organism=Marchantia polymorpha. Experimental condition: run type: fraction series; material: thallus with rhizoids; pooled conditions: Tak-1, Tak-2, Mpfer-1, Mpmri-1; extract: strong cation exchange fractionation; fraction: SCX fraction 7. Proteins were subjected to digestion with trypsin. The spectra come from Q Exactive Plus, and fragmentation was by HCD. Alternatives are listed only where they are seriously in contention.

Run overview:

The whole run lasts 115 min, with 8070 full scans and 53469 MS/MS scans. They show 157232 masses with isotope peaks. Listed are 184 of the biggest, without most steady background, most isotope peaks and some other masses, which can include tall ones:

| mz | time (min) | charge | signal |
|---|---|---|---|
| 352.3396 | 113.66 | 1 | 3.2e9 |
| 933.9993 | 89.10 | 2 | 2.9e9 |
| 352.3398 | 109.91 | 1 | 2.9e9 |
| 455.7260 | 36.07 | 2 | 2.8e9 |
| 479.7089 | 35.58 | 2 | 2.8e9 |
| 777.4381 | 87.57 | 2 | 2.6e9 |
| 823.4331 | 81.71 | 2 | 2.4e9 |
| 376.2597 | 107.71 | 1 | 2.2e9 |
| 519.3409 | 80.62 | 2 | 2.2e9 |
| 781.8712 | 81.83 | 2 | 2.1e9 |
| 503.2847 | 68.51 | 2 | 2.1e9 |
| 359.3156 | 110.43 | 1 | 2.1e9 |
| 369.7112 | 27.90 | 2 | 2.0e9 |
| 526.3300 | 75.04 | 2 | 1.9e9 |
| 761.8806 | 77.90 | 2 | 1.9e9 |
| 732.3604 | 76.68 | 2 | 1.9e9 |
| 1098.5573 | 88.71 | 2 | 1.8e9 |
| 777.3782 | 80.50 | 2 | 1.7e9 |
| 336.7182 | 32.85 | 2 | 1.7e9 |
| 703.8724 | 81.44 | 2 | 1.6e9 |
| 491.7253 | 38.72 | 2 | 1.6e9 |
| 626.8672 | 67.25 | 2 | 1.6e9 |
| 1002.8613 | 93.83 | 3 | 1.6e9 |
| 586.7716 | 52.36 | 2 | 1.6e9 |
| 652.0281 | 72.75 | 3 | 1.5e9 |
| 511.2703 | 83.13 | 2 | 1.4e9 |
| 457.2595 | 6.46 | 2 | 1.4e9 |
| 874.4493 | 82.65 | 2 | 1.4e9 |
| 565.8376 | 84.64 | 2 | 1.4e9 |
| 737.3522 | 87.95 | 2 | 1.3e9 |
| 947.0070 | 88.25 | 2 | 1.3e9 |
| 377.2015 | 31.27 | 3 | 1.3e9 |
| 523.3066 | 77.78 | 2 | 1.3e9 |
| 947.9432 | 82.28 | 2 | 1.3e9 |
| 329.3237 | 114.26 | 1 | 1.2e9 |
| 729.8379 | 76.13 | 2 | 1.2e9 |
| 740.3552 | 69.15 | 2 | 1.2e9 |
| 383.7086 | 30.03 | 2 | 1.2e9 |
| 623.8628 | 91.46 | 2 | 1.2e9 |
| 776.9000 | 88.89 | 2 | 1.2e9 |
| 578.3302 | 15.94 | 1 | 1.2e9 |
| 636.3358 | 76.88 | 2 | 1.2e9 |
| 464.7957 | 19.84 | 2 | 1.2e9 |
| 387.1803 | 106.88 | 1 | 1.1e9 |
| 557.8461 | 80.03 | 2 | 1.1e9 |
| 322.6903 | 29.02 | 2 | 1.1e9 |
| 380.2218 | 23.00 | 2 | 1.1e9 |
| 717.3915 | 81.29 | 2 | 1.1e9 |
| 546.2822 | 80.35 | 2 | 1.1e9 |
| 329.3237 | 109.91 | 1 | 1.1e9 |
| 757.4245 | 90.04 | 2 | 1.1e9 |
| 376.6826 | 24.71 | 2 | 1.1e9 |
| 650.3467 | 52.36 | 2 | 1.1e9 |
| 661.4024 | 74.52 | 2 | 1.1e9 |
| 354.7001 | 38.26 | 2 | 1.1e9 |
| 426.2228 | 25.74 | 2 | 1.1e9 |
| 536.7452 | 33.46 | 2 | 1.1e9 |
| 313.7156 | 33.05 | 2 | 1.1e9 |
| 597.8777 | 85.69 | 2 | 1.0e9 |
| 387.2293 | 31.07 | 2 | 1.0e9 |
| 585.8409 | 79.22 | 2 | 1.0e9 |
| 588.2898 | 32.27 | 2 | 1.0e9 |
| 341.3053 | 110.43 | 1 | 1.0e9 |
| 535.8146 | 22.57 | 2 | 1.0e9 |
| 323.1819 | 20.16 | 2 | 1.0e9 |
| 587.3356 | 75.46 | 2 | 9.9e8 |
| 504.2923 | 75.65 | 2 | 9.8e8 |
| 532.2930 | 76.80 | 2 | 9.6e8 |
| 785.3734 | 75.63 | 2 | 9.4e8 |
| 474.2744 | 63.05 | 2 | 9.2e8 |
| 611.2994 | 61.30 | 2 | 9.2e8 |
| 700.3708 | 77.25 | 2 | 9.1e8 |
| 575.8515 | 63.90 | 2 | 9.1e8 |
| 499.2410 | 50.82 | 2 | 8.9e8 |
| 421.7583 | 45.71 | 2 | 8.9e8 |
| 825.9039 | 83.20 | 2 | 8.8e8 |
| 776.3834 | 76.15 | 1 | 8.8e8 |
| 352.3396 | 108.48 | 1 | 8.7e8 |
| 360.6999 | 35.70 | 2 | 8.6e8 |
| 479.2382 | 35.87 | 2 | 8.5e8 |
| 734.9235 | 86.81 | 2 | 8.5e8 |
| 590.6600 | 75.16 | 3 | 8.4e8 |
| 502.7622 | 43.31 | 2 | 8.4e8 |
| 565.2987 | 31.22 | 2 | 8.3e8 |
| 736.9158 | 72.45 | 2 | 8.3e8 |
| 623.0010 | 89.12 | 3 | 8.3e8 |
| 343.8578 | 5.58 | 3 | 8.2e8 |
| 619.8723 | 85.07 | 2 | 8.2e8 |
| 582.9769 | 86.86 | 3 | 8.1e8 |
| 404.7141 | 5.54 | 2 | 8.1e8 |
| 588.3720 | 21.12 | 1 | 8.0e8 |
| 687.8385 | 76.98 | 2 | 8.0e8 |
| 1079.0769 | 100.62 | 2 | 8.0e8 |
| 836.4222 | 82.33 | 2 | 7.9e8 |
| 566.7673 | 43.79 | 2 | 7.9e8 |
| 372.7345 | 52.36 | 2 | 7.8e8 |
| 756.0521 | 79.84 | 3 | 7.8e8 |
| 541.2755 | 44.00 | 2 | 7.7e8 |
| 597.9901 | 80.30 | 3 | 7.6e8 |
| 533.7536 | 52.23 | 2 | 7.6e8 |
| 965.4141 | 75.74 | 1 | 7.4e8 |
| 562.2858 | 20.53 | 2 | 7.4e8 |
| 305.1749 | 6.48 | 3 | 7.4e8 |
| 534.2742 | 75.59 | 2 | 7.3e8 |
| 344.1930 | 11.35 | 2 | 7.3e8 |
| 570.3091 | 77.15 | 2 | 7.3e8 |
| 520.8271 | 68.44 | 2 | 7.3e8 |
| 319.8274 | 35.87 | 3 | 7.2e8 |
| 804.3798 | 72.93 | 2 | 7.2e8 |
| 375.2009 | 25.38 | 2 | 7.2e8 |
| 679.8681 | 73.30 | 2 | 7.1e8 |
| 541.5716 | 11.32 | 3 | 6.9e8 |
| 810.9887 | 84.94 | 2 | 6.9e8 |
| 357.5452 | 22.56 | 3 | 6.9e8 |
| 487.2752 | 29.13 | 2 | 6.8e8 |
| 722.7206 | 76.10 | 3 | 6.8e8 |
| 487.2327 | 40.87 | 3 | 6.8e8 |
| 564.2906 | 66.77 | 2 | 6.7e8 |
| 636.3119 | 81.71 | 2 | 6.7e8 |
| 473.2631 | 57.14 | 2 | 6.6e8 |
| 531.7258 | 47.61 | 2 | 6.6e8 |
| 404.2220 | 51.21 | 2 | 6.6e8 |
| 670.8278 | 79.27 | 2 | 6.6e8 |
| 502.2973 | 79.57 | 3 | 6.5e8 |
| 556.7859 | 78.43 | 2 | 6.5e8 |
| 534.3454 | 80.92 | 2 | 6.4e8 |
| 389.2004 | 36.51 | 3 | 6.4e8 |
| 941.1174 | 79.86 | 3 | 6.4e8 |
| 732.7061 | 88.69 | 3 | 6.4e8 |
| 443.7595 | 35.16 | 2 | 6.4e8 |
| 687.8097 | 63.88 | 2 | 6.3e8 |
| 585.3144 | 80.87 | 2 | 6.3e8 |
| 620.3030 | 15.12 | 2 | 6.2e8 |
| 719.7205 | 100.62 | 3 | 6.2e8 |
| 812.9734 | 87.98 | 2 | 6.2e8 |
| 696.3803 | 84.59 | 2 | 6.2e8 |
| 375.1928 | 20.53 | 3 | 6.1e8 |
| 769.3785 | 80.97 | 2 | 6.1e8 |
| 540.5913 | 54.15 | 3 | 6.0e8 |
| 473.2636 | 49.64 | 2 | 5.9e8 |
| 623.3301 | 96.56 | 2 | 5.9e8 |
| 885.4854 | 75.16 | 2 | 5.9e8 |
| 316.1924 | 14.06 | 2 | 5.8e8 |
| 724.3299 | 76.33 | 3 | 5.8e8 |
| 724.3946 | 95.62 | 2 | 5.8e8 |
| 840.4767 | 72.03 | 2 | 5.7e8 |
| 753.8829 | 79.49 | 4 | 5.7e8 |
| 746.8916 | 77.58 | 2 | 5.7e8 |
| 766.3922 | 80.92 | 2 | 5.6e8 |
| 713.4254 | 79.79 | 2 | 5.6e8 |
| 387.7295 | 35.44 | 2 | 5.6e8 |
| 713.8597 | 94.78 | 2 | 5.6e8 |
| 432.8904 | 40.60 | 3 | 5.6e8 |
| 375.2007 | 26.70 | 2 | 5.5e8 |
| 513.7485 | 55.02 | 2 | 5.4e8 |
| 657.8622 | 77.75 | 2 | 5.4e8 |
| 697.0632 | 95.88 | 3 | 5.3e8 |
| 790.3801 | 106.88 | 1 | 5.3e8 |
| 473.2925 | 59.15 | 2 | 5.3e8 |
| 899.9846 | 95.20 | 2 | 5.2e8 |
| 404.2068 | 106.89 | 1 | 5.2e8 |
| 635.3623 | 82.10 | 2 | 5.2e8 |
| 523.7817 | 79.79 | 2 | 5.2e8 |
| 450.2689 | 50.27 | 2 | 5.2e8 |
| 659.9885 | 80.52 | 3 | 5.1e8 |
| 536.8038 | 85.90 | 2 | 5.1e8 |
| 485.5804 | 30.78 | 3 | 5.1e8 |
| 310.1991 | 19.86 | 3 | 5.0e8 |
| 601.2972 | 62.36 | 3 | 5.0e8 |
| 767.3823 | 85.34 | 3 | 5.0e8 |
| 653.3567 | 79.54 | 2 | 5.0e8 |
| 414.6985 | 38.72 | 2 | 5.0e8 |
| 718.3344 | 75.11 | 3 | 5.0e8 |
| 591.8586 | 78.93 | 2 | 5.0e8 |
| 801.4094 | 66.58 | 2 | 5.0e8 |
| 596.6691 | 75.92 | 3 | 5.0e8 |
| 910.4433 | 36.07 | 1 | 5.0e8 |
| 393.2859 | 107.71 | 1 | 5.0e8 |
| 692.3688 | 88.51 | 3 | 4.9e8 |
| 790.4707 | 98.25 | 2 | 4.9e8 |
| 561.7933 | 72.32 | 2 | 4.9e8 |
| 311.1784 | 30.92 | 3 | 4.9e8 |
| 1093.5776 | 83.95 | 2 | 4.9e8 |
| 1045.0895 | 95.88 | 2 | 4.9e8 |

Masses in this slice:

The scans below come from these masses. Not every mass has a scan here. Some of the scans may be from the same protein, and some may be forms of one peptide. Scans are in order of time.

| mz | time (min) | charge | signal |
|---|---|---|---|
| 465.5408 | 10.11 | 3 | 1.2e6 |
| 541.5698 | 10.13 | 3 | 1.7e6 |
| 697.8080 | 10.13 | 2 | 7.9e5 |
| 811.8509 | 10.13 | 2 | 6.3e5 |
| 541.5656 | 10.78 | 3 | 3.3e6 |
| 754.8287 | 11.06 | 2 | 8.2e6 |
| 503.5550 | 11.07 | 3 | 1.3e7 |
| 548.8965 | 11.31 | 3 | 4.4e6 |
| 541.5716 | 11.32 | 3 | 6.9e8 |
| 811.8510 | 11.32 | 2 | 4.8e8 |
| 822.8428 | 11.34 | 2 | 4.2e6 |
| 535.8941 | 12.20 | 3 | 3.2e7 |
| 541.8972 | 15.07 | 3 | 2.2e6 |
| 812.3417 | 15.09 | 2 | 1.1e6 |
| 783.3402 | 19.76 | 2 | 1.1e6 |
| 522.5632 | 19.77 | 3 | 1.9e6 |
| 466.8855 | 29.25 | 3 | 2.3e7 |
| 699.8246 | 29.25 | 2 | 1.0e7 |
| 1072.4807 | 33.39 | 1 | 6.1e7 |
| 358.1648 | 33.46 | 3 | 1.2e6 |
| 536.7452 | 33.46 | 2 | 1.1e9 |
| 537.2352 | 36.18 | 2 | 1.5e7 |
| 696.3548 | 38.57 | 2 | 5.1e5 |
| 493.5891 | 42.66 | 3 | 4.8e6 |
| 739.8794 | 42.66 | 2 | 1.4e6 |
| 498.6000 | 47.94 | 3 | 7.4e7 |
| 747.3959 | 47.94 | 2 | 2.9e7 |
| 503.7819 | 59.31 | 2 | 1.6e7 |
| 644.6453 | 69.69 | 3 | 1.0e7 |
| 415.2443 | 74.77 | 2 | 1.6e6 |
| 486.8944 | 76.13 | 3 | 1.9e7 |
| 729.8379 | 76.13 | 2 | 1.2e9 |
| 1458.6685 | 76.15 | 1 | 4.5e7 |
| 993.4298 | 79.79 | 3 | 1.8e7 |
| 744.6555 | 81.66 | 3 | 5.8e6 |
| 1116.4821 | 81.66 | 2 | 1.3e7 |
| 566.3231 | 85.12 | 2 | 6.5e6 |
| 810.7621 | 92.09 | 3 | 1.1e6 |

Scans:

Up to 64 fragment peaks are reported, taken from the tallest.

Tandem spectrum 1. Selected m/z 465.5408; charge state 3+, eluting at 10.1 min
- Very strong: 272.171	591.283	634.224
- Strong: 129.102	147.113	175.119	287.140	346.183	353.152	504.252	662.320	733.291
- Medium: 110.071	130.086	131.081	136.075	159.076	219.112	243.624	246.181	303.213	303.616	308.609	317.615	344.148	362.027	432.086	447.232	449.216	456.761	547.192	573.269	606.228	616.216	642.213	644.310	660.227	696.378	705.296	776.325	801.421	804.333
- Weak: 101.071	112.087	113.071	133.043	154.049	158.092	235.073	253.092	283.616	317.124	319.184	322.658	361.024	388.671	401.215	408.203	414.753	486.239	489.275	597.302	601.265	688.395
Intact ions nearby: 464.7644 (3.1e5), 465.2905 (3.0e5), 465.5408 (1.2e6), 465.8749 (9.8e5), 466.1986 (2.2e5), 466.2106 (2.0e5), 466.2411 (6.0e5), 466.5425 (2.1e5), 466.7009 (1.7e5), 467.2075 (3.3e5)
Best match: C(cam)DRDSVASGTGNR
Match confidence: 0.99
Alternative assignments: nothing close
Protein: Uncharacterized protein (AXG93_2193s1040, A0A176VRI4)
Ions assigned: 591.283 [y6]; 634.224 [b5]; 504.252 [y5]; 733.291 [b6]; 662.320 [y7]; 175.119 [y1]; 346.183 [y3]; 287.140 [y6-H2O^2+]; 705.296 [a6]; 447.232 [y4]; 644.310 [y7-H2O]; 804.333 [b7]; 616.216 [b5-H2O]; 243.624 [y5-H2O^2+]; 573.269 [y6-H2O]; 317.615 [b5^2+]; 308.609 [b5-H2O^2+]; 159.076 [AS internal]; 131.081 [AS-CO internal]; 606.228 [a5]; 547.192 [b4]; 486.239 [y5-H2O]; 133.043 [a1]; 158.092 [y1-NH3]; 112.087 [imm(R-NH3)]; 322.658 [y7-H2O^2+]

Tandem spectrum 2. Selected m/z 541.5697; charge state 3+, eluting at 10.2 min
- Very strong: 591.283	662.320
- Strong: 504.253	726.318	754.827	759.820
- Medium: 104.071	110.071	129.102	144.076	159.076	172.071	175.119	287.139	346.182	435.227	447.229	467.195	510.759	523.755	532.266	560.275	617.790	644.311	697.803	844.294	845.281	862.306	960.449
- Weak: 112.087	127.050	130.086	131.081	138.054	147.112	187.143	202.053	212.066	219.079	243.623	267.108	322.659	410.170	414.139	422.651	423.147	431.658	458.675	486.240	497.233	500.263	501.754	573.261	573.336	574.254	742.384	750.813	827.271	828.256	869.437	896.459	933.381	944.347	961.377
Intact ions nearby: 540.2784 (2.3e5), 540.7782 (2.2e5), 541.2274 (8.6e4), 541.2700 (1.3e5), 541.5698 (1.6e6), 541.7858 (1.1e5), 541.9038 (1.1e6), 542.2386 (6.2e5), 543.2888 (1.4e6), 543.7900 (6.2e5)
Against scan 1, this peptide measures about 228.09 Da heavier. The two peak together, so the shorter may have broken off the longer in the ion source. Shared peaks include that scan's y1, y3, y4, y5, y6 and y7. Shifted by that mass, divided by the ion's charge: that scan's b5 to 862.306 (b8 here), b5^2+ to 431.658 (b8^2+ here), b6 to 961.377 (b9 here).
Best match: NGGC(cam)DRDSVASGTGNR
Match confidence: 0.99
Alternative assignments: nothing close
Protein: Uncharacterized protein (AXG93_2193s1040, A0A176VRI4)
Ions assigned: 662.320 [y7]; 591.283 [y6]; 504.253 [y5]; 754.827 [y15^2+]; 726.318 [y14^2+]; 175.119 [y1]; 862.306 [b8]; 287.139 [y6-H2O^2+]; 845.281 [b8-NH3]; 697.803 [y13^2+]; 172.071 [b2]; 447.229 [y4]; 644.311 [y7-H2O]; 560.275 [y11^2+]; 346.182 [y3]; 144.076 [a2]; 159.076 [AS internal]; 617.790 [y12^2+]; 844.294 [b8-H2O]; 944.347 [b9-NH3]; 961.377 [b9]; 131.081 [AS-CO internal]; 322.659 [y7-H2O^2+]; 422.651 [b8-H2O^2+]; 423.147 [b8-NH3^2+]; 431.658 [b8^2+]; 486.240 [y5-H2O]; 243.623 [y5-H2O^2+]; 933.381 [a9]; 574.254 [y6-NH3]; 212.066 [b3-NH3]; 112.087 [imm(R-NH3)]

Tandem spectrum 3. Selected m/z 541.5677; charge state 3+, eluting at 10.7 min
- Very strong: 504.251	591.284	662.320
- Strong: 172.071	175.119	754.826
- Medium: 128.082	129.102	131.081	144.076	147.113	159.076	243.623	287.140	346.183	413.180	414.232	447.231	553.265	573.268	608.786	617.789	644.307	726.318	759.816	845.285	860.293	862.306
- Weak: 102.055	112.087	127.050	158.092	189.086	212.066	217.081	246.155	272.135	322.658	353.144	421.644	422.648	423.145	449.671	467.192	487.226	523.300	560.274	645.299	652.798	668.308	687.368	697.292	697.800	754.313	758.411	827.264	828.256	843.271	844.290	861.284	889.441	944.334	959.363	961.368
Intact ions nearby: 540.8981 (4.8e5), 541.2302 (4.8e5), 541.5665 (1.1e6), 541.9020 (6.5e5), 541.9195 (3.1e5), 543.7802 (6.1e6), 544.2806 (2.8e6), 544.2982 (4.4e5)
Same precursor as scan 2. Recurring here: scan 2's y5, y6, y7, y11^2+, y12^2+, y13^2+, y14^2+ and y15^2+.
Best match: NGGC(cam)DRDSVASGTGNR
Match confidence: 0.99
Alternative assignments: nothing close
Protein: Uncharacterized protein (AXG93_2193s1040, A0A176VRI4)
Ions assigned: 591.284 [y6]; 662.320 [y7]; 504.251 [y5]; 754.826 [y15^2+]; 175.119 [y1]; 172.071 [b2]; 726.318 [y14^2+]; 862.306 [b8]; 346.183 [y3]; 617.789 [y12^2+]; 447.231 [y4]; 287.140 [y6-H2O^2+]; 845.285 [b8-NH3]; 144.076 [a2]; 159.076 [AS internal]; 131.081 [AS-CO internal]; 644.307 [y7-H2O]; 608.786 [y12-H2O^2+]; 243.623 [y5-H2O^2+]; 573.268 [y6-H2O]; 697.800 [y13^2+]; 961.368 [b9]; 112.087 [imm(R-NH3)]; 560.274 [y11^2+]; 844.290 [b8-H2O]; 422.648 [b8-H2O^2+]; 212.066 [b3-NH3]; 158.092 [y1-NH3]; 423.145 [b8-NH3^2+]; 645.299 [y7-NH3]; 487.226 [y5-NH3]; 322.658 [y7-H2O^2+]; 272.135 [y2-NH3]

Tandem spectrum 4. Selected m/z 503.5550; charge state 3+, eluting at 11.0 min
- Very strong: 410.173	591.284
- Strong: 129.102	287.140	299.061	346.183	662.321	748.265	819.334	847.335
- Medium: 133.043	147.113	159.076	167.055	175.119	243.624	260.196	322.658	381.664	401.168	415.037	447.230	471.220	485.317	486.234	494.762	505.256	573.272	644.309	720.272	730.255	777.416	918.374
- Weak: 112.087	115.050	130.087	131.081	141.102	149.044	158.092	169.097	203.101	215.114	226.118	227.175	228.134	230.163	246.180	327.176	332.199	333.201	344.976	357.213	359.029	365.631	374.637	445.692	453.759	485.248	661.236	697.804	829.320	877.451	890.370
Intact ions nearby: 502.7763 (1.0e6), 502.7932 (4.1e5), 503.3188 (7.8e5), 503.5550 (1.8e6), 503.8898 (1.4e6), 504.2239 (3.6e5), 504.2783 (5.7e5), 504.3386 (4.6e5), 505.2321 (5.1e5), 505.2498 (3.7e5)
Relative to scan 3, this peptide measures about 114.04 Da lighter. The peaks in common include scan 3's y1, y3, y4, y6, y7 and y13^2+. Moved by the same mass: that scan's b8 to 748.265 (b7 here), b9 to 847.335 (b8 here).
Best match: GGC(cam)DRDSVASGTGNR
Match confidence: 0.99
Alternative assignments: nothing close
Protein: Uncharacterized protein (AXG93_2193s1040, A0A176VRI4)
Ions assigned: 591.284 [y6]; 662.321 [y7]; 748.265 [b7]; 847.335 [b8]; 819.334 [a8]; 287.140 [y6-H2O^2+]; 346.183 [y3]; 175.119 [y1]; 447.230 [y4]; 573.272 [y6-H2O]; 644.309 [y7-H2O]; 730.255 [b7-H2O]; 159.076 [AS internal]; 243.624 [y5-H2O^2+]; 918.374 [b9]; 133.043 [imm(C(cam))]; 322.658 [y7-H2O^2+]; 720.272 [a7]; 131.081 [AS-CO internal]; 115.050 [b2]; 661.236 [b6]; 365.631 [b7-H2O^2+]; 215.114 [y4-H2O^2+]; 697.804 [y13^2+]; 374.637 [b7^2+]; 112.087 [imm(R-NH3)]; 829.320 [b8-H2O]; 158.092 [y1-NH3]

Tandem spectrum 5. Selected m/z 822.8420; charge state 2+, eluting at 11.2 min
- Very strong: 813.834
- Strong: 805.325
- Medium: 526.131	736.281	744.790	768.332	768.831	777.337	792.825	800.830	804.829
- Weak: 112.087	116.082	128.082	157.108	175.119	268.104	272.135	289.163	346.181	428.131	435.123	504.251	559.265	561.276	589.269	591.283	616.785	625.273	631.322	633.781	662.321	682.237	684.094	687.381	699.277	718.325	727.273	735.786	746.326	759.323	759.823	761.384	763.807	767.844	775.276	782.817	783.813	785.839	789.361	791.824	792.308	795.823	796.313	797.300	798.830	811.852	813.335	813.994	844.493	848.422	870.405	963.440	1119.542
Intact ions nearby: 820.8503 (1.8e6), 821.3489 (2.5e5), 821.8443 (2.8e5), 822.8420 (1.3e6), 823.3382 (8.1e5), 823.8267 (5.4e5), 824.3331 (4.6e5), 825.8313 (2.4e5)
Compared with scan 2, the neutral mass is about 21.98 Da heavier. The peaks in common include scan 2's y1, y3, y5, y6 and y7.
Best match: NGGC(cam)DRDSVASGTGNR + a sodium ion in place of a proton (+21.982 Da) (site open)
Match confidence: 0.90
Alternative assignments: nothing close
Protein: Uncharacterized protein (AXG93_2193s1040, A0A176VRI4)
Ions assigned: 813.834 [precursor-H2O^2+]; 526.131 [b5]; 736.281 [b15^2+ M+1]; 735.786 [b15^2+]; 175.119 [y1]; 662.321 [y7]; 346.181 [y3]; 504.251 [y5]; 1119.542 [y11]; 848.422 [y9]; 591.283 [y6]; 272.135 [y2-NH3]; 963.440 [y10]; 761.384 [y8]; 727.273 [b15-NH3^2+]; 157.108 [y1-H2O]; 112.087 [imm(R-NH3)]; 682.237 [b6]; 289.163 [y2]

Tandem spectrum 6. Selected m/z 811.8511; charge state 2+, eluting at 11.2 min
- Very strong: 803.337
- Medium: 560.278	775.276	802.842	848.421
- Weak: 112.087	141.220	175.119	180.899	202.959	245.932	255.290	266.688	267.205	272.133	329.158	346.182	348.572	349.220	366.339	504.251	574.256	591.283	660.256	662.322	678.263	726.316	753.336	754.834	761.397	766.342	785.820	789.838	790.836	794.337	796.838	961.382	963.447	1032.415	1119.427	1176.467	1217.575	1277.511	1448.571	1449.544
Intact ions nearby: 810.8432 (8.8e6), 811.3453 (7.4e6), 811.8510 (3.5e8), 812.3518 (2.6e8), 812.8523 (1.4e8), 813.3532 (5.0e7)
Same neutral mass as scan 2, in a different charge state. The peaks in common include that scan's y1, y3, y5, y6, y7, y11^2+, y14^2+ and y15^2+.
Best match: NGGC(cam)DRDSVASGTGNR
Match confidence: 0.99
Alternative assignments: nothing close
Protein: Uncharacterized protein (AXG93_2193s1040, A0A176VRI4)
Ions assigned: 803.337 [precursor-NH3^2+]; 560.278 [y11^2+]; 802.842 [precursor-H2O^2+]; 848.421 [y9]; 775.276 [b7]; 175.119 [y1]; 662.322 [y7]; 1032.415 [b10]; 963.447 [y10]; 726.316 [y14^2+]; 504.251 [y5]; 1448.571 [b15]; 591.283 [y6]; 1277.511 [b13]; 346.182 [y3]; 1176.467 [b12]; 961.382 [b9]; 112.087 [imm(R-NH3)]; 574.256 [y6-NH3]; 754.834 [y15^2+]; 272.133 [y2-NH3]; 660.256 [b6]; 329.158 [y3-NH3]

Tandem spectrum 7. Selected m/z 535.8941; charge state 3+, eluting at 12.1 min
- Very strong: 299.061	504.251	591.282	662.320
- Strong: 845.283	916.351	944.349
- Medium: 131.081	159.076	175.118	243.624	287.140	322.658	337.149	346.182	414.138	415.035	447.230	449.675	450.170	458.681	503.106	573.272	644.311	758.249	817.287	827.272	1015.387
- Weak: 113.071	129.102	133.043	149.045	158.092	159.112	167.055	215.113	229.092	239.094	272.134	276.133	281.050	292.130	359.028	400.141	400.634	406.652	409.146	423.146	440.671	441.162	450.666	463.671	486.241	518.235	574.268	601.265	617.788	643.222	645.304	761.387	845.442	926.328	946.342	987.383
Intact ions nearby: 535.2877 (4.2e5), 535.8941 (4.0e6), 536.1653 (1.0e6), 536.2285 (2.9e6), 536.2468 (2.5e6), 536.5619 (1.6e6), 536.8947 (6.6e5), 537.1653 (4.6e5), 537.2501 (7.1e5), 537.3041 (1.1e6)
Relative to scan 3, this peptide measures about 17.02 Da lighter. Recurring here: that scan's y1, y3, y4, y5, y6, y7 and y12^2+. Moved by the same mass: that scan's b8 to 845.283, b9 to 944.349.
Best match: N(-nh3)GGC(cam)DRDSVASGTGNR
Match confidence: 0.70
Alternative assignments: nothing close
Protein: Uncharacterized protein (AXG93_2193s1040, A0A176VRI4), if the peptide is right
Ions assigned: 591.282 [y6]; 662.320 [y7]; 504.251 [y5]; 845.283 [b8]; 944.349 [b9]; 916.351 [a9]; 644.311 [y7-H2O]; 346.182 [y3]; 175.118 [y1]; 287.140 [y6-H2O^2+]; 447.230 [y4]; 827.272 [b8-H2O]; 1015.387 [b10]; 573.272 [y6-H2O]; 159.076 [AS internal]; 817.287 [a8]; 758.249 [b7]; 131.081 [AS-CO internal]; 322.658 [y7-H2O^2+]; 414.138 [b8-H2O^2+]; 243.624 [y5-H2O^2+]; 423.146 [b8^2+]; 486.241 [y5-H2O]; 643.222 [b6]; 133.043 [imm(C(cam))]; 158.092 [y1-NH3]; 215.113 [y4-H2O^2+]; 463.671 [b9-H2O^2+]; 272.134 [y2-NH3]; 617.788 [y12^2+]; 761.387 [y8]

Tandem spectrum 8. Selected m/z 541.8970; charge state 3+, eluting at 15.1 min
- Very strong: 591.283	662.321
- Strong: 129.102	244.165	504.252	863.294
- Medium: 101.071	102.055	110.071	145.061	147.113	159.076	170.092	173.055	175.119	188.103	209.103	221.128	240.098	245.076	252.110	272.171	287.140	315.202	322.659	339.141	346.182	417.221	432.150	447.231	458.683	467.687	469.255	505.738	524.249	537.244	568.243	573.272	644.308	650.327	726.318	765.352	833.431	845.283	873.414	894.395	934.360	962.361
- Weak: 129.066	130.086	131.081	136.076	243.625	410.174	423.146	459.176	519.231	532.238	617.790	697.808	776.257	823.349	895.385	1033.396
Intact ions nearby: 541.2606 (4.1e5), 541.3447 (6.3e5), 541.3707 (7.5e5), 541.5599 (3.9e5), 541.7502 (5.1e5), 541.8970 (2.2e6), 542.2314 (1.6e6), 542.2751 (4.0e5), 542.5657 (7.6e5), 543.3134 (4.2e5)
Relative to scan 6, the neutral mass is about 0.98 Da heavier. Recurring here: that scan's y1, y3, y5, y6, y7 and y14^2+. Shifted by that mass: scan 6's b7 to 776.257, b9 to 962.361, b10 to 1033.396.
Best match: N(deam)GGC(cam)DRDSVASGTGNR
Match confidence: 0.98
Alternative assignments: nothing close
Protein: Uncharacterized protein (AXG93_2193s1040, A0A176VRI4)
Ions assigned: 591.283 [y6]; 662.321 [y7]; 504.252 [y5]; 863.294 [b8]; 845.283 [b8-H2O]; 175.119 [y1]; 962.361 [b9]; 287.140 [y6-H2O^2+]; 447.231 [y4]; 346.182 [y3]; 726.318 [y14^2+]; 159.076 [AS internal]; 644.308 [y7-H2O]; 573.272 [y6-H2O]; 173.055 [b2]; 432.150 [b8^2+]; 145.061 [a2]; 322.659 [y7-H2O^2+]; 423.146 [b8-H2O^2+]; 1033.396 [b10]; 131.081 [AS-CO internal]; 697.808 [y13^2+]; 776.257 [b7]; 243.625 [y5-H2O^2+]; 617.790 [y12^2+]

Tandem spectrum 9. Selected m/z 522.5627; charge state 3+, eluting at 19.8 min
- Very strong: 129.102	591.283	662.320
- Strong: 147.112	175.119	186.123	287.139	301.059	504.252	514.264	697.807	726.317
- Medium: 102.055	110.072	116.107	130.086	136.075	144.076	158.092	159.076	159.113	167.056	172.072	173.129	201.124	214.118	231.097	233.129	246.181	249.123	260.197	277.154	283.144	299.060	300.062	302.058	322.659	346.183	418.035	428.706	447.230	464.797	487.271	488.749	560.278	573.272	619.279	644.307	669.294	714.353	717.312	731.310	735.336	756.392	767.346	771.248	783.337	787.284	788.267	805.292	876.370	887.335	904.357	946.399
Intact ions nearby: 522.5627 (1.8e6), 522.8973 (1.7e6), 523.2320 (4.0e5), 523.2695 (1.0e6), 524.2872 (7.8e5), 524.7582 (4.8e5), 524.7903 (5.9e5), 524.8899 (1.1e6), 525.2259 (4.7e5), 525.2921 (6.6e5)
Relative to scan 3, this peptide measures about 57.02 Da lighter. The peaks in common include scan 3's b2, y1, y3, y4, y5, y6, y7 and y11^2+. Moved by the same mass, divided by the ion's charge: that scan's b8 to 805.292, b9 to 904.357, y13^2+ to 669.294, y14^2+ to 697.807, y15^2+ to 726.317.
Best match: NGGCDRDSVASGTGNR
Match confidence: 0.99
Alternative assignments: nothing close
Protein: Uncharacterized protein (AXG93_2193s1040, A0A176VRI4)
Ions assigned: 591.283 [y6]; 662.320 [y7]; 504.252 [y5]; 726.317 [y15^2+]; 175.119 [y1]; 697.807 [y14^2+]; 287.139 [y6-H2O^2+]; 172.072 [b2]; 447.230 [y4]; 346.183 [y3]; 573.272 [y6-H2O]; 805.292 [b8]; 144.076 [a2]; 717.312 [y15-H2O^2+]; 788.267 [b8-NH3]; 159.076 [AS internal]; 887.335 [b9-NH3]; 644.307 [y7-H2O]; 904.357 [b9]; 783.337 [precursor^2+]; 669.294 [y13^2+]; 560.278 [y11^2+]; 158.092 [y1-NH3]; 322.659 [y7-H2O^2+]; 787.284 [b8-H2O]

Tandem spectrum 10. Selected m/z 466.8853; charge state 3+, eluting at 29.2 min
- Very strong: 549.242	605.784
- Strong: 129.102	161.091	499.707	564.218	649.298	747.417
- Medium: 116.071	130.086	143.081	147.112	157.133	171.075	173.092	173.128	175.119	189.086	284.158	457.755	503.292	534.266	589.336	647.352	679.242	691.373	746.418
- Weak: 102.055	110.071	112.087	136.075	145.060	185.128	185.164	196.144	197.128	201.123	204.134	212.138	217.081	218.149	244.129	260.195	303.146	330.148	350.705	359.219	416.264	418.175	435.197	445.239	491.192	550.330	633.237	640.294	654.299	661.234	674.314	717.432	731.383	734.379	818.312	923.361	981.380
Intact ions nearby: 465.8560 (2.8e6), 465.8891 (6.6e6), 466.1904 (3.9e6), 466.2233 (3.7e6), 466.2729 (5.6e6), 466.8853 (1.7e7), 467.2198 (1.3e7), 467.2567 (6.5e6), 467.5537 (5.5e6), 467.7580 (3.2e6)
Best match: TSLVYRN(deam)GGC(cam)DR
Match confidence: 0.99
Alternative assignments: nothing close
Protein: Uncharacterized protein (AXG93_2193s1040, A0A176VRI4)
Ions assigned: 605.784 [y10^2+]; 549.242 [y9^2+]; 649.298 [y11^2+]; 564.218 [y5]; 161.091 [a2]; 499.707 [y8^2+]; 189.086 [b2]; 175.119 [y1]; 173.128 [SL-CO internal]; 679.242 [y6]; 534.266 [VYRN(deam) internal]; 284.158 [b3-H2O]; 171.075 [b2-H2O]; 201.123 [SL internal]; 640.294 [y11-H2O^2+]; 136.075 [imm(Y)]; 435.197 [YRN(deam) internal]; 981.380 [y8-NH3]; 418.175 [y7^2+]; 217.081 [y3-NH3^2+]; 818.312 [y7-NH3]; 491.192 [y8-NH3^2+]; 661.234 [y6-H2O]; 112.087 [imm(R-NH3)]

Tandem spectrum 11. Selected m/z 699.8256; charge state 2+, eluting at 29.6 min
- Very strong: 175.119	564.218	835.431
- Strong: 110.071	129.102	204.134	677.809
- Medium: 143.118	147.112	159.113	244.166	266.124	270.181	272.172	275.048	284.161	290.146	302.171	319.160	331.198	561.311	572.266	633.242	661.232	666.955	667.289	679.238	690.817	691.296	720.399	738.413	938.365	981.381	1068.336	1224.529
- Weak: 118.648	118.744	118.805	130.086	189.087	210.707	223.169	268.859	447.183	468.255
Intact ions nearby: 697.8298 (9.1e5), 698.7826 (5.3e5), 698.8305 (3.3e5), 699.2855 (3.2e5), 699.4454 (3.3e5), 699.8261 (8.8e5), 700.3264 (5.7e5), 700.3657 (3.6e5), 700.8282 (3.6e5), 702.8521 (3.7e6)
Same neutral mass as scan 10, in a different charge state and at about the same time. Recurring here: scan 10's b2, y1, y5 and y6.
Best match: TSLVYRN(deam)GGC(cam)DR
Match confidence: 0.99
Alternative assignments: nothing close
Protein: Uncharacterized protein (AXG93_2193s1040, A0A176VRI4)
Ions assigned: 564.218 [y5]; 175.119 [y1]; 835.431 [b7]; 690.817 [precursor-H2O^2+]; 284.161 [b3-H2O]; 981.381 [y8-NH3]; 679.238 [y6]; 1224.529 [b11]; 720.399 [b6]; 661.232 [y6-H2O]; 302.171 [b3]; 290.146 [y2]; 189.087 [b2]

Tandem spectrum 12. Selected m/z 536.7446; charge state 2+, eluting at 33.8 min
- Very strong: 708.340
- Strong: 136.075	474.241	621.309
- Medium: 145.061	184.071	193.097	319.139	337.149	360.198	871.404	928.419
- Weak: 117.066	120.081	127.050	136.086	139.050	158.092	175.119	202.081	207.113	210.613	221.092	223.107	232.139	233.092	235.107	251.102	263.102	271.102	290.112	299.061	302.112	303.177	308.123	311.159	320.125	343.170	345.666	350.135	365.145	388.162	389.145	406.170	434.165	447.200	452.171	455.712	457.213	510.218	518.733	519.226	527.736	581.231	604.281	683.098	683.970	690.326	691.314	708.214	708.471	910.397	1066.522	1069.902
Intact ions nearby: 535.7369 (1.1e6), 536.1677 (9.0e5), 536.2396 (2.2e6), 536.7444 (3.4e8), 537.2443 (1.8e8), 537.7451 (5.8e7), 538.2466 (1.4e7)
Best match: GSGYSFNGAGR
Match confidence: 0.99
Alternative assignments: nothing close
Protein: Uncharacterized protein (AXG93_2193s1040, A0A176VRI4)
Ions assigned: 708.340 [y7]; 136.075 [imm(Y)]; 621.309 [y6]; 474.241 [y5]; 193.097 [GY-CO internal]; 337.149 [a4]; 360.198 [y4]; 184.071 [b3-H2O]; 928.419 [y9]; 319.139 [FNG internal]; 145.061 [b2]; 871.404 [y8]; 117.066 [a2]; 232.139 [y2]; 127.050 [b2-H2O]; 691.314 [y7-NH3]; 221.092 [GY internal]; 120.081 [imm(F)]; 527.736 [precursor-H2O^2+]; 690.326 [y7-H2O]; 175.119 [y1]; 207.113 [SF-CO internal]; 308.123 [SGY internal]; 303.177 [y3]; 457.213 [y5-NH3]; 235.107 [SF internal]; 455.712 [y9-H2O^2+]; 202.081 [b3]; 251.102 [YS internal]; 290.112 [SGY-H2O internal]; 604.281 [y6-NH3]; 223.107 [YS-CO internal]; 365.145 [b4]; 406.170 [SFNG internal]; 434.165 [b5-H2O]; 343.170 [y4-NH3]; 581.231 [b6-H2O]; 345.666 [y7-H2O^2+]; 233.092 [YS-H2O internal]; 158.092 [y1-NH3]; 311.159 [y6^2+]

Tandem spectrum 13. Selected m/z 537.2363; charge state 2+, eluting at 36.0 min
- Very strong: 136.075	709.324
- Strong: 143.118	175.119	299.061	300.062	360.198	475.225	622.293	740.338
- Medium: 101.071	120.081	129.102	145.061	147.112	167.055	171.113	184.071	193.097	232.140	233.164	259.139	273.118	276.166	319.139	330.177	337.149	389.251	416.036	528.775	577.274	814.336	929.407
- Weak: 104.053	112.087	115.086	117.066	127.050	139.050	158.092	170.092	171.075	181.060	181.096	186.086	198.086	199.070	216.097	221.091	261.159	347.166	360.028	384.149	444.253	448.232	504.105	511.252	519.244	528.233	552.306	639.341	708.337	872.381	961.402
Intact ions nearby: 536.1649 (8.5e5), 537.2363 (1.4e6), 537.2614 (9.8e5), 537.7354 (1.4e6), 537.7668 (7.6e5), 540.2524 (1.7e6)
Against scan 12, the neutral mass is about 0.98 Da heavier. Recurring here: that scan's b2, y1, y2 and y4. Moved by the same mass: scan 12's y5 to 475.225, y6 to 622.293, y7 to 709.324, y8 to 872.381, y9 to 929.407.
Best match: GSGYSFN(deam)GAGR
Match confidence: 0.99
Alternative assignments: nothing close
Protein: Uncharacterized protein (AXG93_2193s1040, A0A176VRI4)
Ions assigned: 709.324 [y7]; 136.075 [imm(Y)]; 360.198 [y4]; 475.225 [y5]; 175.119 [y1]; 622.293 [y6]; 193.097 [GY-CO internal]; 120.081 [imm(F)]; 232.140 [y2]; 184.071 [b3-H2O]; 145.061 [b2]; 929.407 [y9]; 186.086 [GAG internal]; 872.381 [y8]; 117.066 [a2]; 112.087 [imm(R-NH3)]; 158.092 [y1-NH3]; 127.050 [b2-H2O]; 221.091 [GY internal]; 528.233 [precursor-H2O^2+]

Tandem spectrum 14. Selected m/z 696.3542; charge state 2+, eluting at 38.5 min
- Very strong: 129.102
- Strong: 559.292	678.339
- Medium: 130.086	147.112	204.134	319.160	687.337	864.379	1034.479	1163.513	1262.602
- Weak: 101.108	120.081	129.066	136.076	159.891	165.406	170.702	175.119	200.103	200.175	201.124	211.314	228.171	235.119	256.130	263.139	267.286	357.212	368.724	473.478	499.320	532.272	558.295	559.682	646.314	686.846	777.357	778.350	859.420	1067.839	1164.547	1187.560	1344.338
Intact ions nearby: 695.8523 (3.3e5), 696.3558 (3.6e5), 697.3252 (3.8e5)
Best match: KVEGLSMNGGVDGK selected as M+1
Match confidence: 0.99
Alternative assignments: nothing close
Protein: nicotinate phosphoribosyltransferase (AXG93_4193s1460, A0A176W5L0)
Ions assigned: 129.102 [y1-H2O]; 204.134 [y2]; 147.112 [y1]; 687.337 [precursor-NH3^2+]; 319.160 [y3]; 1034.479 [y11]; 1262.602 [y13]; 130.086 [y1-NH3]; 864.379 [y9]; 357.212 [b3]; 1187.560 [b12]; 101.108 [a1]; 532.272 [y6]; 686.846 [precursor-H2O^2+]; 859.420 [b8]; 228.171 [b2]; 646.314 [y7]; 200.175 [a2]; 777.357 [y8]

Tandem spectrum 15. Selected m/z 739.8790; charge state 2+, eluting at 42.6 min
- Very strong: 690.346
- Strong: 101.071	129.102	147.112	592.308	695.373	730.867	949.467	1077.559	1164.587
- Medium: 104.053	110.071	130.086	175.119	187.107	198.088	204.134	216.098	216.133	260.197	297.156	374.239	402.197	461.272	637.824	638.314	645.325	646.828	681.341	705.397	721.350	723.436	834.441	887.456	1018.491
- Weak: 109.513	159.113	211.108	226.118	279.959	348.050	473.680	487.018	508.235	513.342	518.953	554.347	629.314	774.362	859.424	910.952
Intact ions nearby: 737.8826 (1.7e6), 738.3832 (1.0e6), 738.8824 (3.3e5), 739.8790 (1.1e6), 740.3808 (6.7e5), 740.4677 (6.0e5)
Best match: VSQSKDEIMSNLK
Match confidence: 0.99
Alternative assignments: nothing close
Protein: Ribosomal L1 domain-containing protein 1 (Mp_1g11260, A0AAF6ANY6)
Ions assigned: 690.346 [y12^2+]; 949.467 [y8]; 1164.587 [y10]; 129.102 [y1-H2O]; 101.071 [imm(Q)]; 147.112 [y1]; 730.867 [precursor-H2O^2+]; 592.308 [y5]; 1077.559 [y9]; 637.824 [y11-H2O^2+]; 216.098 [SQ internal]; 461.272 [y4]; 638.314 [y11-NH3^2+]; 646.828 [y11^2+]; 260.197 [y2]; 297.156 [b3-H2O]; 705.397 [y6]; 887.456 [b8]; 130.086 [y1-NH3]; 402.197 [b4]; 216.133 [SK internal]; 681.341 [y12-H2O^2+]; 1018.491 [b9]; 198.088 [SQ-H2O internal]; 187.107 [b2]; 834.441 [y7]; 104.053 [imm(M)]; 645.325 [b6]; 374.239 [y3]; 159.113 [a2]; 774.362 [b7]

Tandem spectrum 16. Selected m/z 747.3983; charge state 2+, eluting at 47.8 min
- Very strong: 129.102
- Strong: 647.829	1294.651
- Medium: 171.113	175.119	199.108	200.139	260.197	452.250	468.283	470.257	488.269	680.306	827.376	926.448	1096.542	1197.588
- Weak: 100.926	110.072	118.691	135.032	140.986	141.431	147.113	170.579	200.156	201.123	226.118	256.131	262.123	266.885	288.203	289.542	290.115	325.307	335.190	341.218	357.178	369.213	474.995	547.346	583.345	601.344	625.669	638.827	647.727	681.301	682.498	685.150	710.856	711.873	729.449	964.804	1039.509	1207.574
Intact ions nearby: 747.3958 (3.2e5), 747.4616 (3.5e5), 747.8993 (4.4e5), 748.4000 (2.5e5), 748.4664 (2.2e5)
Best match: AKPTGLVFTEDSTK
Match confidence: 0.99
Alternative assignments: nothing close
Protein: Uncharacterized protein (AXG93_2193s1040, A0A176VRI4)
Ions assigned: 129.102 [y1-H2O]; 647.829 [y12^2+]; 1294.651 [y12]; 827.376 [y7]; 200.139 [b2]; 1096.542 [y10]; 926.448 [y8]; 1197.588 [y11]; 680.306 [y6]; 468.283 [PTGLV internal]; 199.108 [PT internal]; 171.113 [GL internal]; 711.873 [y13^2+]; 147.113 [y1]; 369.213 [PTGL internal]; 638.827 [y12-H2O^2+]; 335.190 [y3]; 256.131 [PTG internal]

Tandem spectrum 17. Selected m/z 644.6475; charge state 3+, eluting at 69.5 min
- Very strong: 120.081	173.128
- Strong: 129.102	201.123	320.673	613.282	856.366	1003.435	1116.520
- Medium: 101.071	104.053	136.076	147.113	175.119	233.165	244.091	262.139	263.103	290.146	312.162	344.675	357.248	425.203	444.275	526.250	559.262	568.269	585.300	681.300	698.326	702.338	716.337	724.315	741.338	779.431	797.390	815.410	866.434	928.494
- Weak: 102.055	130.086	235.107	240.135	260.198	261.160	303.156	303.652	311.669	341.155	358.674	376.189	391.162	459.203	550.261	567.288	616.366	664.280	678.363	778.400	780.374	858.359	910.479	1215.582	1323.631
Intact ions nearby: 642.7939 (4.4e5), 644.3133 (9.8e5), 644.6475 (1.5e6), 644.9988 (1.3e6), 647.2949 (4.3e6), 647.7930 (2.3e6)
Best match: EKVNNMVLFDQSTYDK selected as M+1
Match confidence: 0.99
Alternative assignments: nothing close
Protein: 40S ribosomal protein S25 (AXG93_136s1190, A0A176W4Z5)
Ions assigned: 120.081 [imm(F)]; 1003.435 [y8]; 856.366 [y7]; 1116.520 [y9]; 129.102 [y1-H2O]; 613.282 [y5]; 716.337 [b6]; 815.410 [b7]; 104.053 [imm(M)]; 136.076 [imm(Y)]; 741.338 [y6]; 147.113 [y1]; 585.300 [b5]; 724.315 [y6-NH3]; 262.139 [y2]; 425.203 [y3]; 526.250 [y4]; 101.071 [imm(Q)]; 263.103 [FD internal]; 928.494 [b8]; 698.326 [b6-H2O]; 244.091 [DQ internal]; 233.165 [LF-CO internal]; 568.269 [b5-NH3]; 797.390 [b7-H2O]; 358.674 [b6^2+]; 567.288 [b5-H2O]; 130.086 [y1-NH3]; 240.135 [b2-H2O]; 102.055 [a1]; 376.189 [LFD internal]; 910.479 [b8-H2O]; 1215.582 [y10]; 235.107 [FD-CO internal]; 391.162 [FDQ internal]; 459.203 [VNNM internal]; 261.160 [LF internal]

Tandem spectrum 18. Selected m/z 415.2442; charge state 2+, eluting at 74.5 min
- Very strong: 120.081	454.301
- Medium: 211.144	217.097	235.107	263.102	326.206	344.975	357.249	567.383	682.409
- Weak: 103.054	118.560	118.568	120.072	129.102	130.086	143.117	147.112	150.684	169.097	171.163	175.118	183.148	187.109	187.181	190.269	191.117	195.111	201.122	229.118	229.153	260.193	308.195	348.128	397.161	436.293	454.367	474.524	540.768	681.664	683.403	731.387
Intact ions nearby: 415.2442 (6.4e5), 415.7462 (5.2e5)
Best match: FDIPPLK
Match confidence: 0.99
Alternative assignments: nothing close
Protein: BTB domain-containing protein (AXG93_4542s1420, A0A176W250)
Ions assigned: 120.081 [imm(F)]; 454.301 [y4]; 263.102 [b2]; 235.107 [a2]; 357.249 [y3]; 682.409 [y6]; 567.383 [y5]; 211.144 [IP internal]; 147.112 [y1]; 129.102 [y1-H2O]; 183.148 [IP-CO internal]; 308.195 [IPP internal]; 436.293 [y4-H2O]; 130.086 [y1-NH3]; 201.122 [DI-CO internal]; 229.118 [DI internal]; 260.193 [y2]; 195.111 [PP internal]

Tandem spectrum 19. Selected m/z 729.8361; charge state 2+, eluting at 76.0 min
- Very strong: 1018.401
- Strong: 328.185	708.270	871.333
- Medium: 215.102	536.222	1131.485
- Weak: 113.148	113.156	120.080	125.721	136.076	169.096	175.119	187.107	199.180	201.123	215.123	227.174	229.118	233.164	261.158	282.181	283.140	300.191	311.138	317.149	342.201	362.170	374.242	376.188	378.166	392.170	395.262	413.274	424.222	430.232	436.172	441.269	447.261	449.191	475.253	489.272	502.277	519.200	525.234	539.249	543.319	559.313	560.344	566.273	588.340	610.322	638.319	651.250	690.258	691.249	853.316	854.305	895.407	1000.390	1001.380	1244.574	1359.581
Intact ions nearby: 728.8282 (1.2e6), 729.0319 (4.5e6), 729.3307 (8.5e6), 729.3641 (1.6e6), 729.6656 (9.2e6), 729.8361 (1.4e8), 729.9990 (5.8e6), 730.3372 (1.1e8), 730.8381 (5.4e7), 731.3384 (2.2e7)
Best match: VDIIFYGDSGGC(cam)R
Match confidence: 0.99
Alternative assignments: nothing close
Protein: Uncharacterized protein (AXG93_2193s1040, A0A176VRI4)
Ions assigned: 1018.401 [y9]; 871.333 [y8]; 328.185 [b3]; 708.270 [y7]; 536.222 [y5]; 1131.485 [y10]; 215.102 [b2]; 300.191 [a3]; 342.201 [DII internal]; 199.180 [II-CO internal]; 441.269 [b4]; 413.274 [a4]; 261.158 [IF internal]; 233.164 [IF-CO internal]; 651.250 [y6]; 120.080 [imm(F)]; 227.174 [II internal]; 229.118 [DI internal]; 489.272 [DIIF internal]; 449.191 [y4]; 1244.574 [y11]; 187.107 [a2]; 175.119 [y1]; 588.340 [b5]; 1001.380 [y9-NH3]; 201.123 [DI-CO internal]; 374.242 [IIF internal]; 311.138 [FY internal]; 136.076 [imm(Y)]; 560.344 [a5]; 854.305 [y8-NH3]; 436.172 [y8^2+]; 392.170 [y3]; 690.258 [y7-H2O]; 1000.390 [y9-H2O]; 691.249 [y7-NH3]; 853.316 [y8-H2O]; 519.200 [y5-NH3]; 424.222 [IFY internal]

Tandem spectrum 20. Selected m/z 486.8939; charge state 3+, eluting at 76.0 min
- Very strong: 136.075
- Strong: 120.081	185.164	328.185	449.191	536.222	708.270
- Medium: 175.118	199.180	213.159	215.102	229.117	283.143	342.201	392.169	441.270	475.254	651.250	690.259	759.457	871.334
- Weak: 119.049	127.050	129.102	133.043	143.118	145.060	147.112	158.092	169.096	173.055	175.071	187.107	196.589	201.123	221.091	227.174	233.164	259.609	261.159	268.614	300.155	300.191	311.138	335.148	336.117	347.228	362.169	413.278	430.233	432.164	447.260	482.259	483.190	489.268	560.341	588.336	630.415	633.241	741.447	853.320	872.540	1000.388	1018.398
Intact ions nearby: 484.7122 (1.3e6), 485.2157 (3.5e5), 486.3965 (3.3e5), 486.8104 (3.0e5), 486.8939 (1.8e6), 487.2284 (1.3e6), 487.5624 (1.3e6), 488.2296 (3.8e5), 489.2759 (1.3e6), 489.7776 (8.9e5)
The same neutral mass as scan 19, at another charge and at about the same time. Shared peaks include that scan's y1, y3, y4, y5, y6, y7, y8 and y9.
Best match: VDIIFYGDSGGC(cam)R
Match confidence: 0.99
Alternative assignments: nothing close
Protein: Uncharacterized protein (AXG93_2193s1040, A0A176VRI4)
Ions assigned: 136.075 [imm(Y)]; 449.191 [y4]; 536.222 [y5]; 708.270 [y7]; 328.185 [b3]; 120.081 [imm(F)]; 392.169 [y3]; 690.259 [y7-H2O]; 651.250 [y6]; 283.143 [FY-CO internal]; 215.102 [b2]; 871.334 [y8]; 342.201 [DII internal]; 441.270 [b4]; 229.117 [DI internal]; 175.118 [y1]; 199.180 [II-CO internal]; 233.164 [IF-CO internal]; 261.159 [IF internal]; 201.123 [DI-CO internal]; 1018.398 [y9]; 853.320 [y8-H2O]; 187.107 [a2]; 268.614 [y5^2+]; 588.336 [b5]; 311.138 [FY internal]; 227.174 [II internal]; 145.060 [SG internal]; 489.268 [DIIF internal]; 1000.388 [y9-H2O]; 336.117 [YGD internal]; 173.055 [GD internal]; 413.278 [a4]; 300.191 [a3]; 633.241 [y6-H2O]; 221.091 [YG internal]; 127.050 [SG-H2O internal]; 335.148 [y2]; 158.092 [y1-NH3]; 560.341 [a5]; 196.589 [y3^2+]; 432.164 [y4-NH3]; 133.043 [imm(C(cam))]; 259.609 [y5-H2O^2+]

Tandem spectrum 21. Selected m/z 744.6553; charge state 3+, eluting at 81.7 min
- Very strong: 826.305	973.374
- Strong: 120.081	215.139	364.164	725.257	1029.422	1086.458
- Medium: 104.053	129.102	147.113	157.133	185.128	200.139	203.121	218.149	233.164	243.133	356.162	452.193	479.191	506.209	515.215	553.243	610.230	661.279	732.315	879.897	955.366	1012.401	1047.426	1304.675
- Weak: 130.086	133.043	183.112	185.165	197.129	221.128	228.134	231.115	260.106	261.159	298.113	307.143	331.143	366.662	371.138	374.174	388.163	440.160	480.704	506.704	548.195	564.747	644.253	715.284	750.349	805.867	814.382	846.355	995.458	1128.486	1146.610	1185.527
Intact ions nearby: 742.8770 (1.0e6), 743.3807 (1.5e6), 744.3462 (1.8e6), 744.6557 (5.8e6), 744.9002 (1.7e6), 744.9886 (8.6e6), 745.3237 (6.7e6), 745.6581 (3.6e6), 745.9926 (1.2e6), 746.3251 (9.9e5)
Best match: QVC(cam)C(cam)IANGGSVLFTDMDGC(cam)K
Match confidence: 0.99
Alternative assignments: nothing close
Protein: Uncharacterized protein (AXG93_2193s1040, A0A176VRI4)
Ions assigned: 973.374 [y8]; 826.305 [y7]; 1086.458 [y9]; 364.164 [y3]; 120.081 [imm(F)]; 1029.422 [b10-H2O]; 725.257 [y6]; 610.230 [y5]; 104.053 [imm(M)]; 157.133 [IA-CO internal]; 479.191 [y4]; 661.279 [b5]; 147.113 [y1]; 732.315 [b6]; 233.164 [LF-CO internal]; 129.102 [y1-H2O]; 200.139 [a2]; 185.128 [IA internal]; 955.366 [y8-H2O]; 1047.426 [b10]; 371.138 [b3-NH3]; 260.106 [VC(cam) internal]; 1128.486 [b11-H2O]; 133.043 [imm(C(cam))]; 228.134 [b2]; 307.143 [y2]; 388.163 [b3]; 644.253 [b5-NH3]; 130.086 [y1-NH3]; 548.195 [b4]; 715.284 [b6-NH3]; 261.159 [LF internal]; 1185.527 [y10]; 846.355 [b7]

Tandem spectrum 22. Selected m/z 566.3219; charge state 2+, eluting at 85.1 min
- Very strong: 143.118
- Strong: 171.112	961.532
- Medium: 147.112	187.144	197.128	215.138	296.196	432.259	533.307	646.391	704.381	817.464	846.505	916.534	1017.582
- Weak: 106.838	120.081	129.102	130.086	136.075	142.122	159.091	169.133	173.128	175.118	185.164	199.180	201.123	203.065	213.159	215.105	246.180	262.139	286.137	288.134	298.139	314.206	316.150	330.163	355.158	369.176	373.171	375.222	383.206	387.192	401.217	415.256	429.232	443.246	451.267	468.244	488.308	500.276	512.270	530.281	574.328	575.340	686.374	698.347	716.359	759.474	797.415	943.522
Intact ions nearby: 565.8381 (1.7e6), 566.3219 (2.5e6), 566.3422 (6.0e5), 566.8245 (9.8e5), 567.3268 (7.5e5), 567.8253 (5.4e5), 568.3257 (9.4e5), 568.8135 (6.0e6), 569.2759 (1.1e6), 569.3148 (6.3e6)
Best match: AVDSLLTWVK
Match confidence: 0.99
Alternative assignments: nothing close
Protein: Ribosomal L1 domain-containing protein 1 (Mp_1g11260, A0AAF6ANY6)
Ions assigned: 143.118 [a2]; 961.532 [y8]; 171.112 [b2]; 646.391 [y5]; 533.307 [y4]; 432.259 [y3]; 846.505 [y7]; 147.112 [y1]; 286.137 [b3]; 759.474 [y6]; 173.128 [SL-CO internal]; 246.180 [y2]; 201.123 [SL internal]; 429.232 [DSLL internal]; 943.522 [y8-H2O]; 298.139 [DSL-H2O internal]; 316.150 [DSL internal]; 355.158 [b4-H2O]; 130.086 [y1-NH3]; 288.134 [TW internal]; 129.102 [y1-H2O]; 203.065 [DS internal]; 383.206 [LTW-H2O internal]; 159.091 [imm(W)]; 373.171 [b4]; 468.244 [b5-H2O]; 401.217 [LTW internal]; 415.256 [SLLT internal]
Probable second peptide in the scan: ITVIESLLDK/2 at m/z 565.84, with 215.138 [b2]; 262.139 [y2]; 314.206 [b3]; 375.222 [y3]; 488.308 [y4]; 575.340 [y5]; 704.381 [y6]; 817.464 [y7]; 916.534 [y8]; 1017.582 [y9]

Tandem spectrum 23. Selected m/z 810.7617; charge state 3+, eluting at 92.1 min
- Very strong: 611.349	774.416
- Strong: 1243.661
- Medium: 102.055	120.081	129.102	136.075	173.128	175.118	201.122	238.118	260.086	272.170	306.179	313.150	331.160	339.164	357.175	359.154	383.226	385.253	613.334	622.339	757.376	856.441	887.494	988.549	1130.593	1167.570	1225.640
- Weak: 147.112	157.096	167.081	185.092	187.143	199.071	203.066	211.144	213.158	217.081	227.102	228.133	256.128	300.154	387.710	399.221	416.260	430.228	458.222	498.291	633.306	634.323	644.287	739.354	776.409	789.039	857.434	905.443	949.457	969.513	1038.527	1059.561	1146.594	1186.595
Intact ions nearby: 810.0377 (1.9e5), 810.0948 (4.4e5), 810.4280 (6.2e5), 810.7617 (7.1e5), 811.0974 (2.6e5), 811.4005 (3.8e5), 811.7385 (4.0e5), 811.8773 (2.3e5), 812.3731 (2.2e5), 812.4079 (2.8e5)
Best match: unknown

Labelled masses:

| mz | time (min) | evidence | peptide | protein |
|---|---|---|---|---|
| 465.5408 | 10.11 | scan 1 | C(cam)DRDSVASGTGNR | Uncharacterized protein (A0A176VRI4) |
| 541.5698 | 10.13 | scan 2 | NGGC(cam)DRDSVASGTGNR | Uncharacterized protein (A0A176VRI4) |
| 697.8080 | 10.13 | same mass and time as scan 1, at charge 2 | C(cam)DRDSVASGTGNR | Uncharacterized protein (A0A176VRI4) |
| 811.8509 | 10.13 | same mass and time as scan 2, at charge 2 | NGGC(cam)DRDSVASGTGNR | Uncharacterized protein (A0A176VRI4) |
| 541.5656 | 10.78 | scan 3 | NGGC(cam)DRDSVASGTGNR | Uncharacterized protein (A0A176VRI4) |
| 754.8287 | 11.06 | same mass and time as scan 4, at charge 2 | GGC(cam)DRDSVASGTGNR | Uncharacterized protein (A0A176VRI4) |
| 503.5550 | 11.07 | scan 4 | GGC(cam)DRDSVASGTGNR | Uncharacterized protein (A0A176VRI4) |
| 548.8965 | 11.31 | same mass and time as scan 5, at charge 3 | NGGC(cam)DRDSVASGTGNR plus a sodium ion in place of a proton (+21.982 Da), site not determined | Uncharacterized protein (A0A176VRI4) |
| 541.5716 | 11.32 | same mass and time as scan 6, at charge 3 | NGGC(cam)DRDSVASGTGNR | Uncharacterized protein (A0A176VRI4) |
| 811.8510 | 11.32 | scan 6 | NGGC(cam)DRDSVASGTGNR | Uncharacterized protein (A0A176VRI4) |
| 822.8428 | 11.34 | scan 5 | NGGC(cam)DRDSVASGTGNR plus a sodium ion in place of a proton (+21.982 Da), site not determined | Uncharacterized protein (A0A176VRI4) |
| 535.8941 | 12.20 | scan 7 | N(-nh3)GGC(cam)DRDSVASGTGNR (uncertain) | Uncharacterized protein (A0A176VRI4), if the peptide is right |
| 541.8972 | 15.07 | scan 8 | N(deam)GGC(cam)DRDSVASGTGNR | Uncharacterized protein (A0A176VRI4) |
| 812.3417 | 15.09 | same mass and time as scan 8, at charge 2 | N(deam)GGC(cam)DRDSVASGTGNR | Uncharacterized protein (A0A176VRI4) |
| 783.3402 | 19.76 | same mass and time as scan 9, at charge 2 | NGGCDRDSVASGTGNR | Uncharacterized protein (A0A176VRI4) |
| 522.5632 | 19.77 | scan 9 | NGGCDRDSVASGTGNR | Uncharacterized protein (A0A176VRI4) |
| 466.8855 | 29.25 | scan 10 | TSLVYRN(deam)GGC(cam)DR | Uncharacterized protein (A0A176VRI4) |
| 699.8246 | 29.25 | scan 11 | TSLVYRN(deam)GGC(cam)DR | Uncharacterized protein (A0A176VRI4) |
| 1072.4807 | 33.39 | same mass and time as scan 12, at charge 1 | GSGYSFNGAGR | Uncharacterized protein (A0A176VRI4) |
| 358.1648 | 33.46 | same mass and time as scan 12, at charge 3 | GSGYSFNGAGR | Uncharacterized protein (A0A176VRI4) |
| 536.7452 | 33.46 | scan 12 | GSGYSFNGAGR | Uncharacterized protein (A0A176VRI4) |
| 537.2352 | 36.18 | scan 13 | GSGYSFN(deam)GAGR | Uncharacterized protein (A0A176VRI4) |
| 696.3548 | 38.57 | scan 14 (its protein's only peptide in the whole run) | KVEGLSMNGGVDGK selected as M+1 | nicotinate phosphoribosyltransferase (A0A176W5L0) (rests on one peptide) |
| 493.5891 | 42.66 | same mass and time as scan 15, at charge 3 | VSQSKDEIMSNLK | Ribosomal L1 domain-containing protein 1 (A0AAF6ANY6) |
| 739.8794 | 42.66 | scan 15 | VSQSKDEIMSNLK | Ribosomal L1 domain-containing protein 1 (A0AAF6ANY6) |
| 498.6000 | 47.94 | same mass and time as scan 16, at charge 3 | AKPTGLVFTEDSTK | Uncharacterized protein (A0A176VRI4) |
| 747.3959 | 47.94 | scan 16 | AKPTGLVFTEDSTK | Uncharacterized protein (A0A176VRI4) |
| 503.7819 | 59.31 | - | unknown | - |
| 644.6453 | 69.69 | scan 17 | EKVNNMVLFDQSTYDK selected as M+1 | 40S ribosomal protein S25 (A0A176W4Z5) |
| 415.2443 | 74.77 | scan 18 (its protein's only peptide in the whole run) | FDIPPLK | BTB domain-containing protein (A0A176W250) (rests on one peptide) |
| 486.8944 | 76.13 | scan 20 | VDIIFYGDSGGC(cam)R | Uncharacterized protein (A0A176VRI4) |
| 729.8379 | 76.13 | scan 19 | VDIIFYGDSGGC(cam)R | Uncharacterized protein (A0A176VRI4) |
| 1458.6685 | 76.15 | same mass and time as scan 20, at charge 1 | VDIIFYGDSGGC(cam)R | Uncharacterized protein (A0A176VRI4) |
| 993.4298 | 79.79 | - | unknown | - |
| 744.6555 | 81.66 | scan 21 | QVC(cam)C(cam)IANGGSVLFTDMDGC(cam)K | Uncharacterized protein (A0A176VRI4) |
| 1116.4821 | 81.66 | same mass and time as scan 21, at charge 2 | QVC(cam)C(cam)IANGGSVLFTDMDGC(cam)K | Uncharacterized protein (A0A176VRI4) |
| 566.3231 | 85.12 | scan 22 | AVDSLLTWVK | Ribosomal L1 domain-containing protein 1 (A0AAF6ANY6) |
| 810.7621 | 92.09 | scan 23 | unknown | - |

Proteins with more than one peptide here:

- Scans 1, 2, 3, 4, 5, 6, 8, 9, 10, 11, 12, 13, 16, 19, 20 and 21: 8 peptides of Uncharacterized protein (AXG93_2193s1040, A0A176VRI4). These scans cover residues 28-93 and 129-142 of its 322 residues. Scan 7 may belong here too.
- Scans 15 and 22: 2 peptides of Ribosomal L1 domain-containing protein 1 (Mp_1g11260, A0AAF6ANY6). These scans cover residues 12-21 and 194-206 of its 252 residues.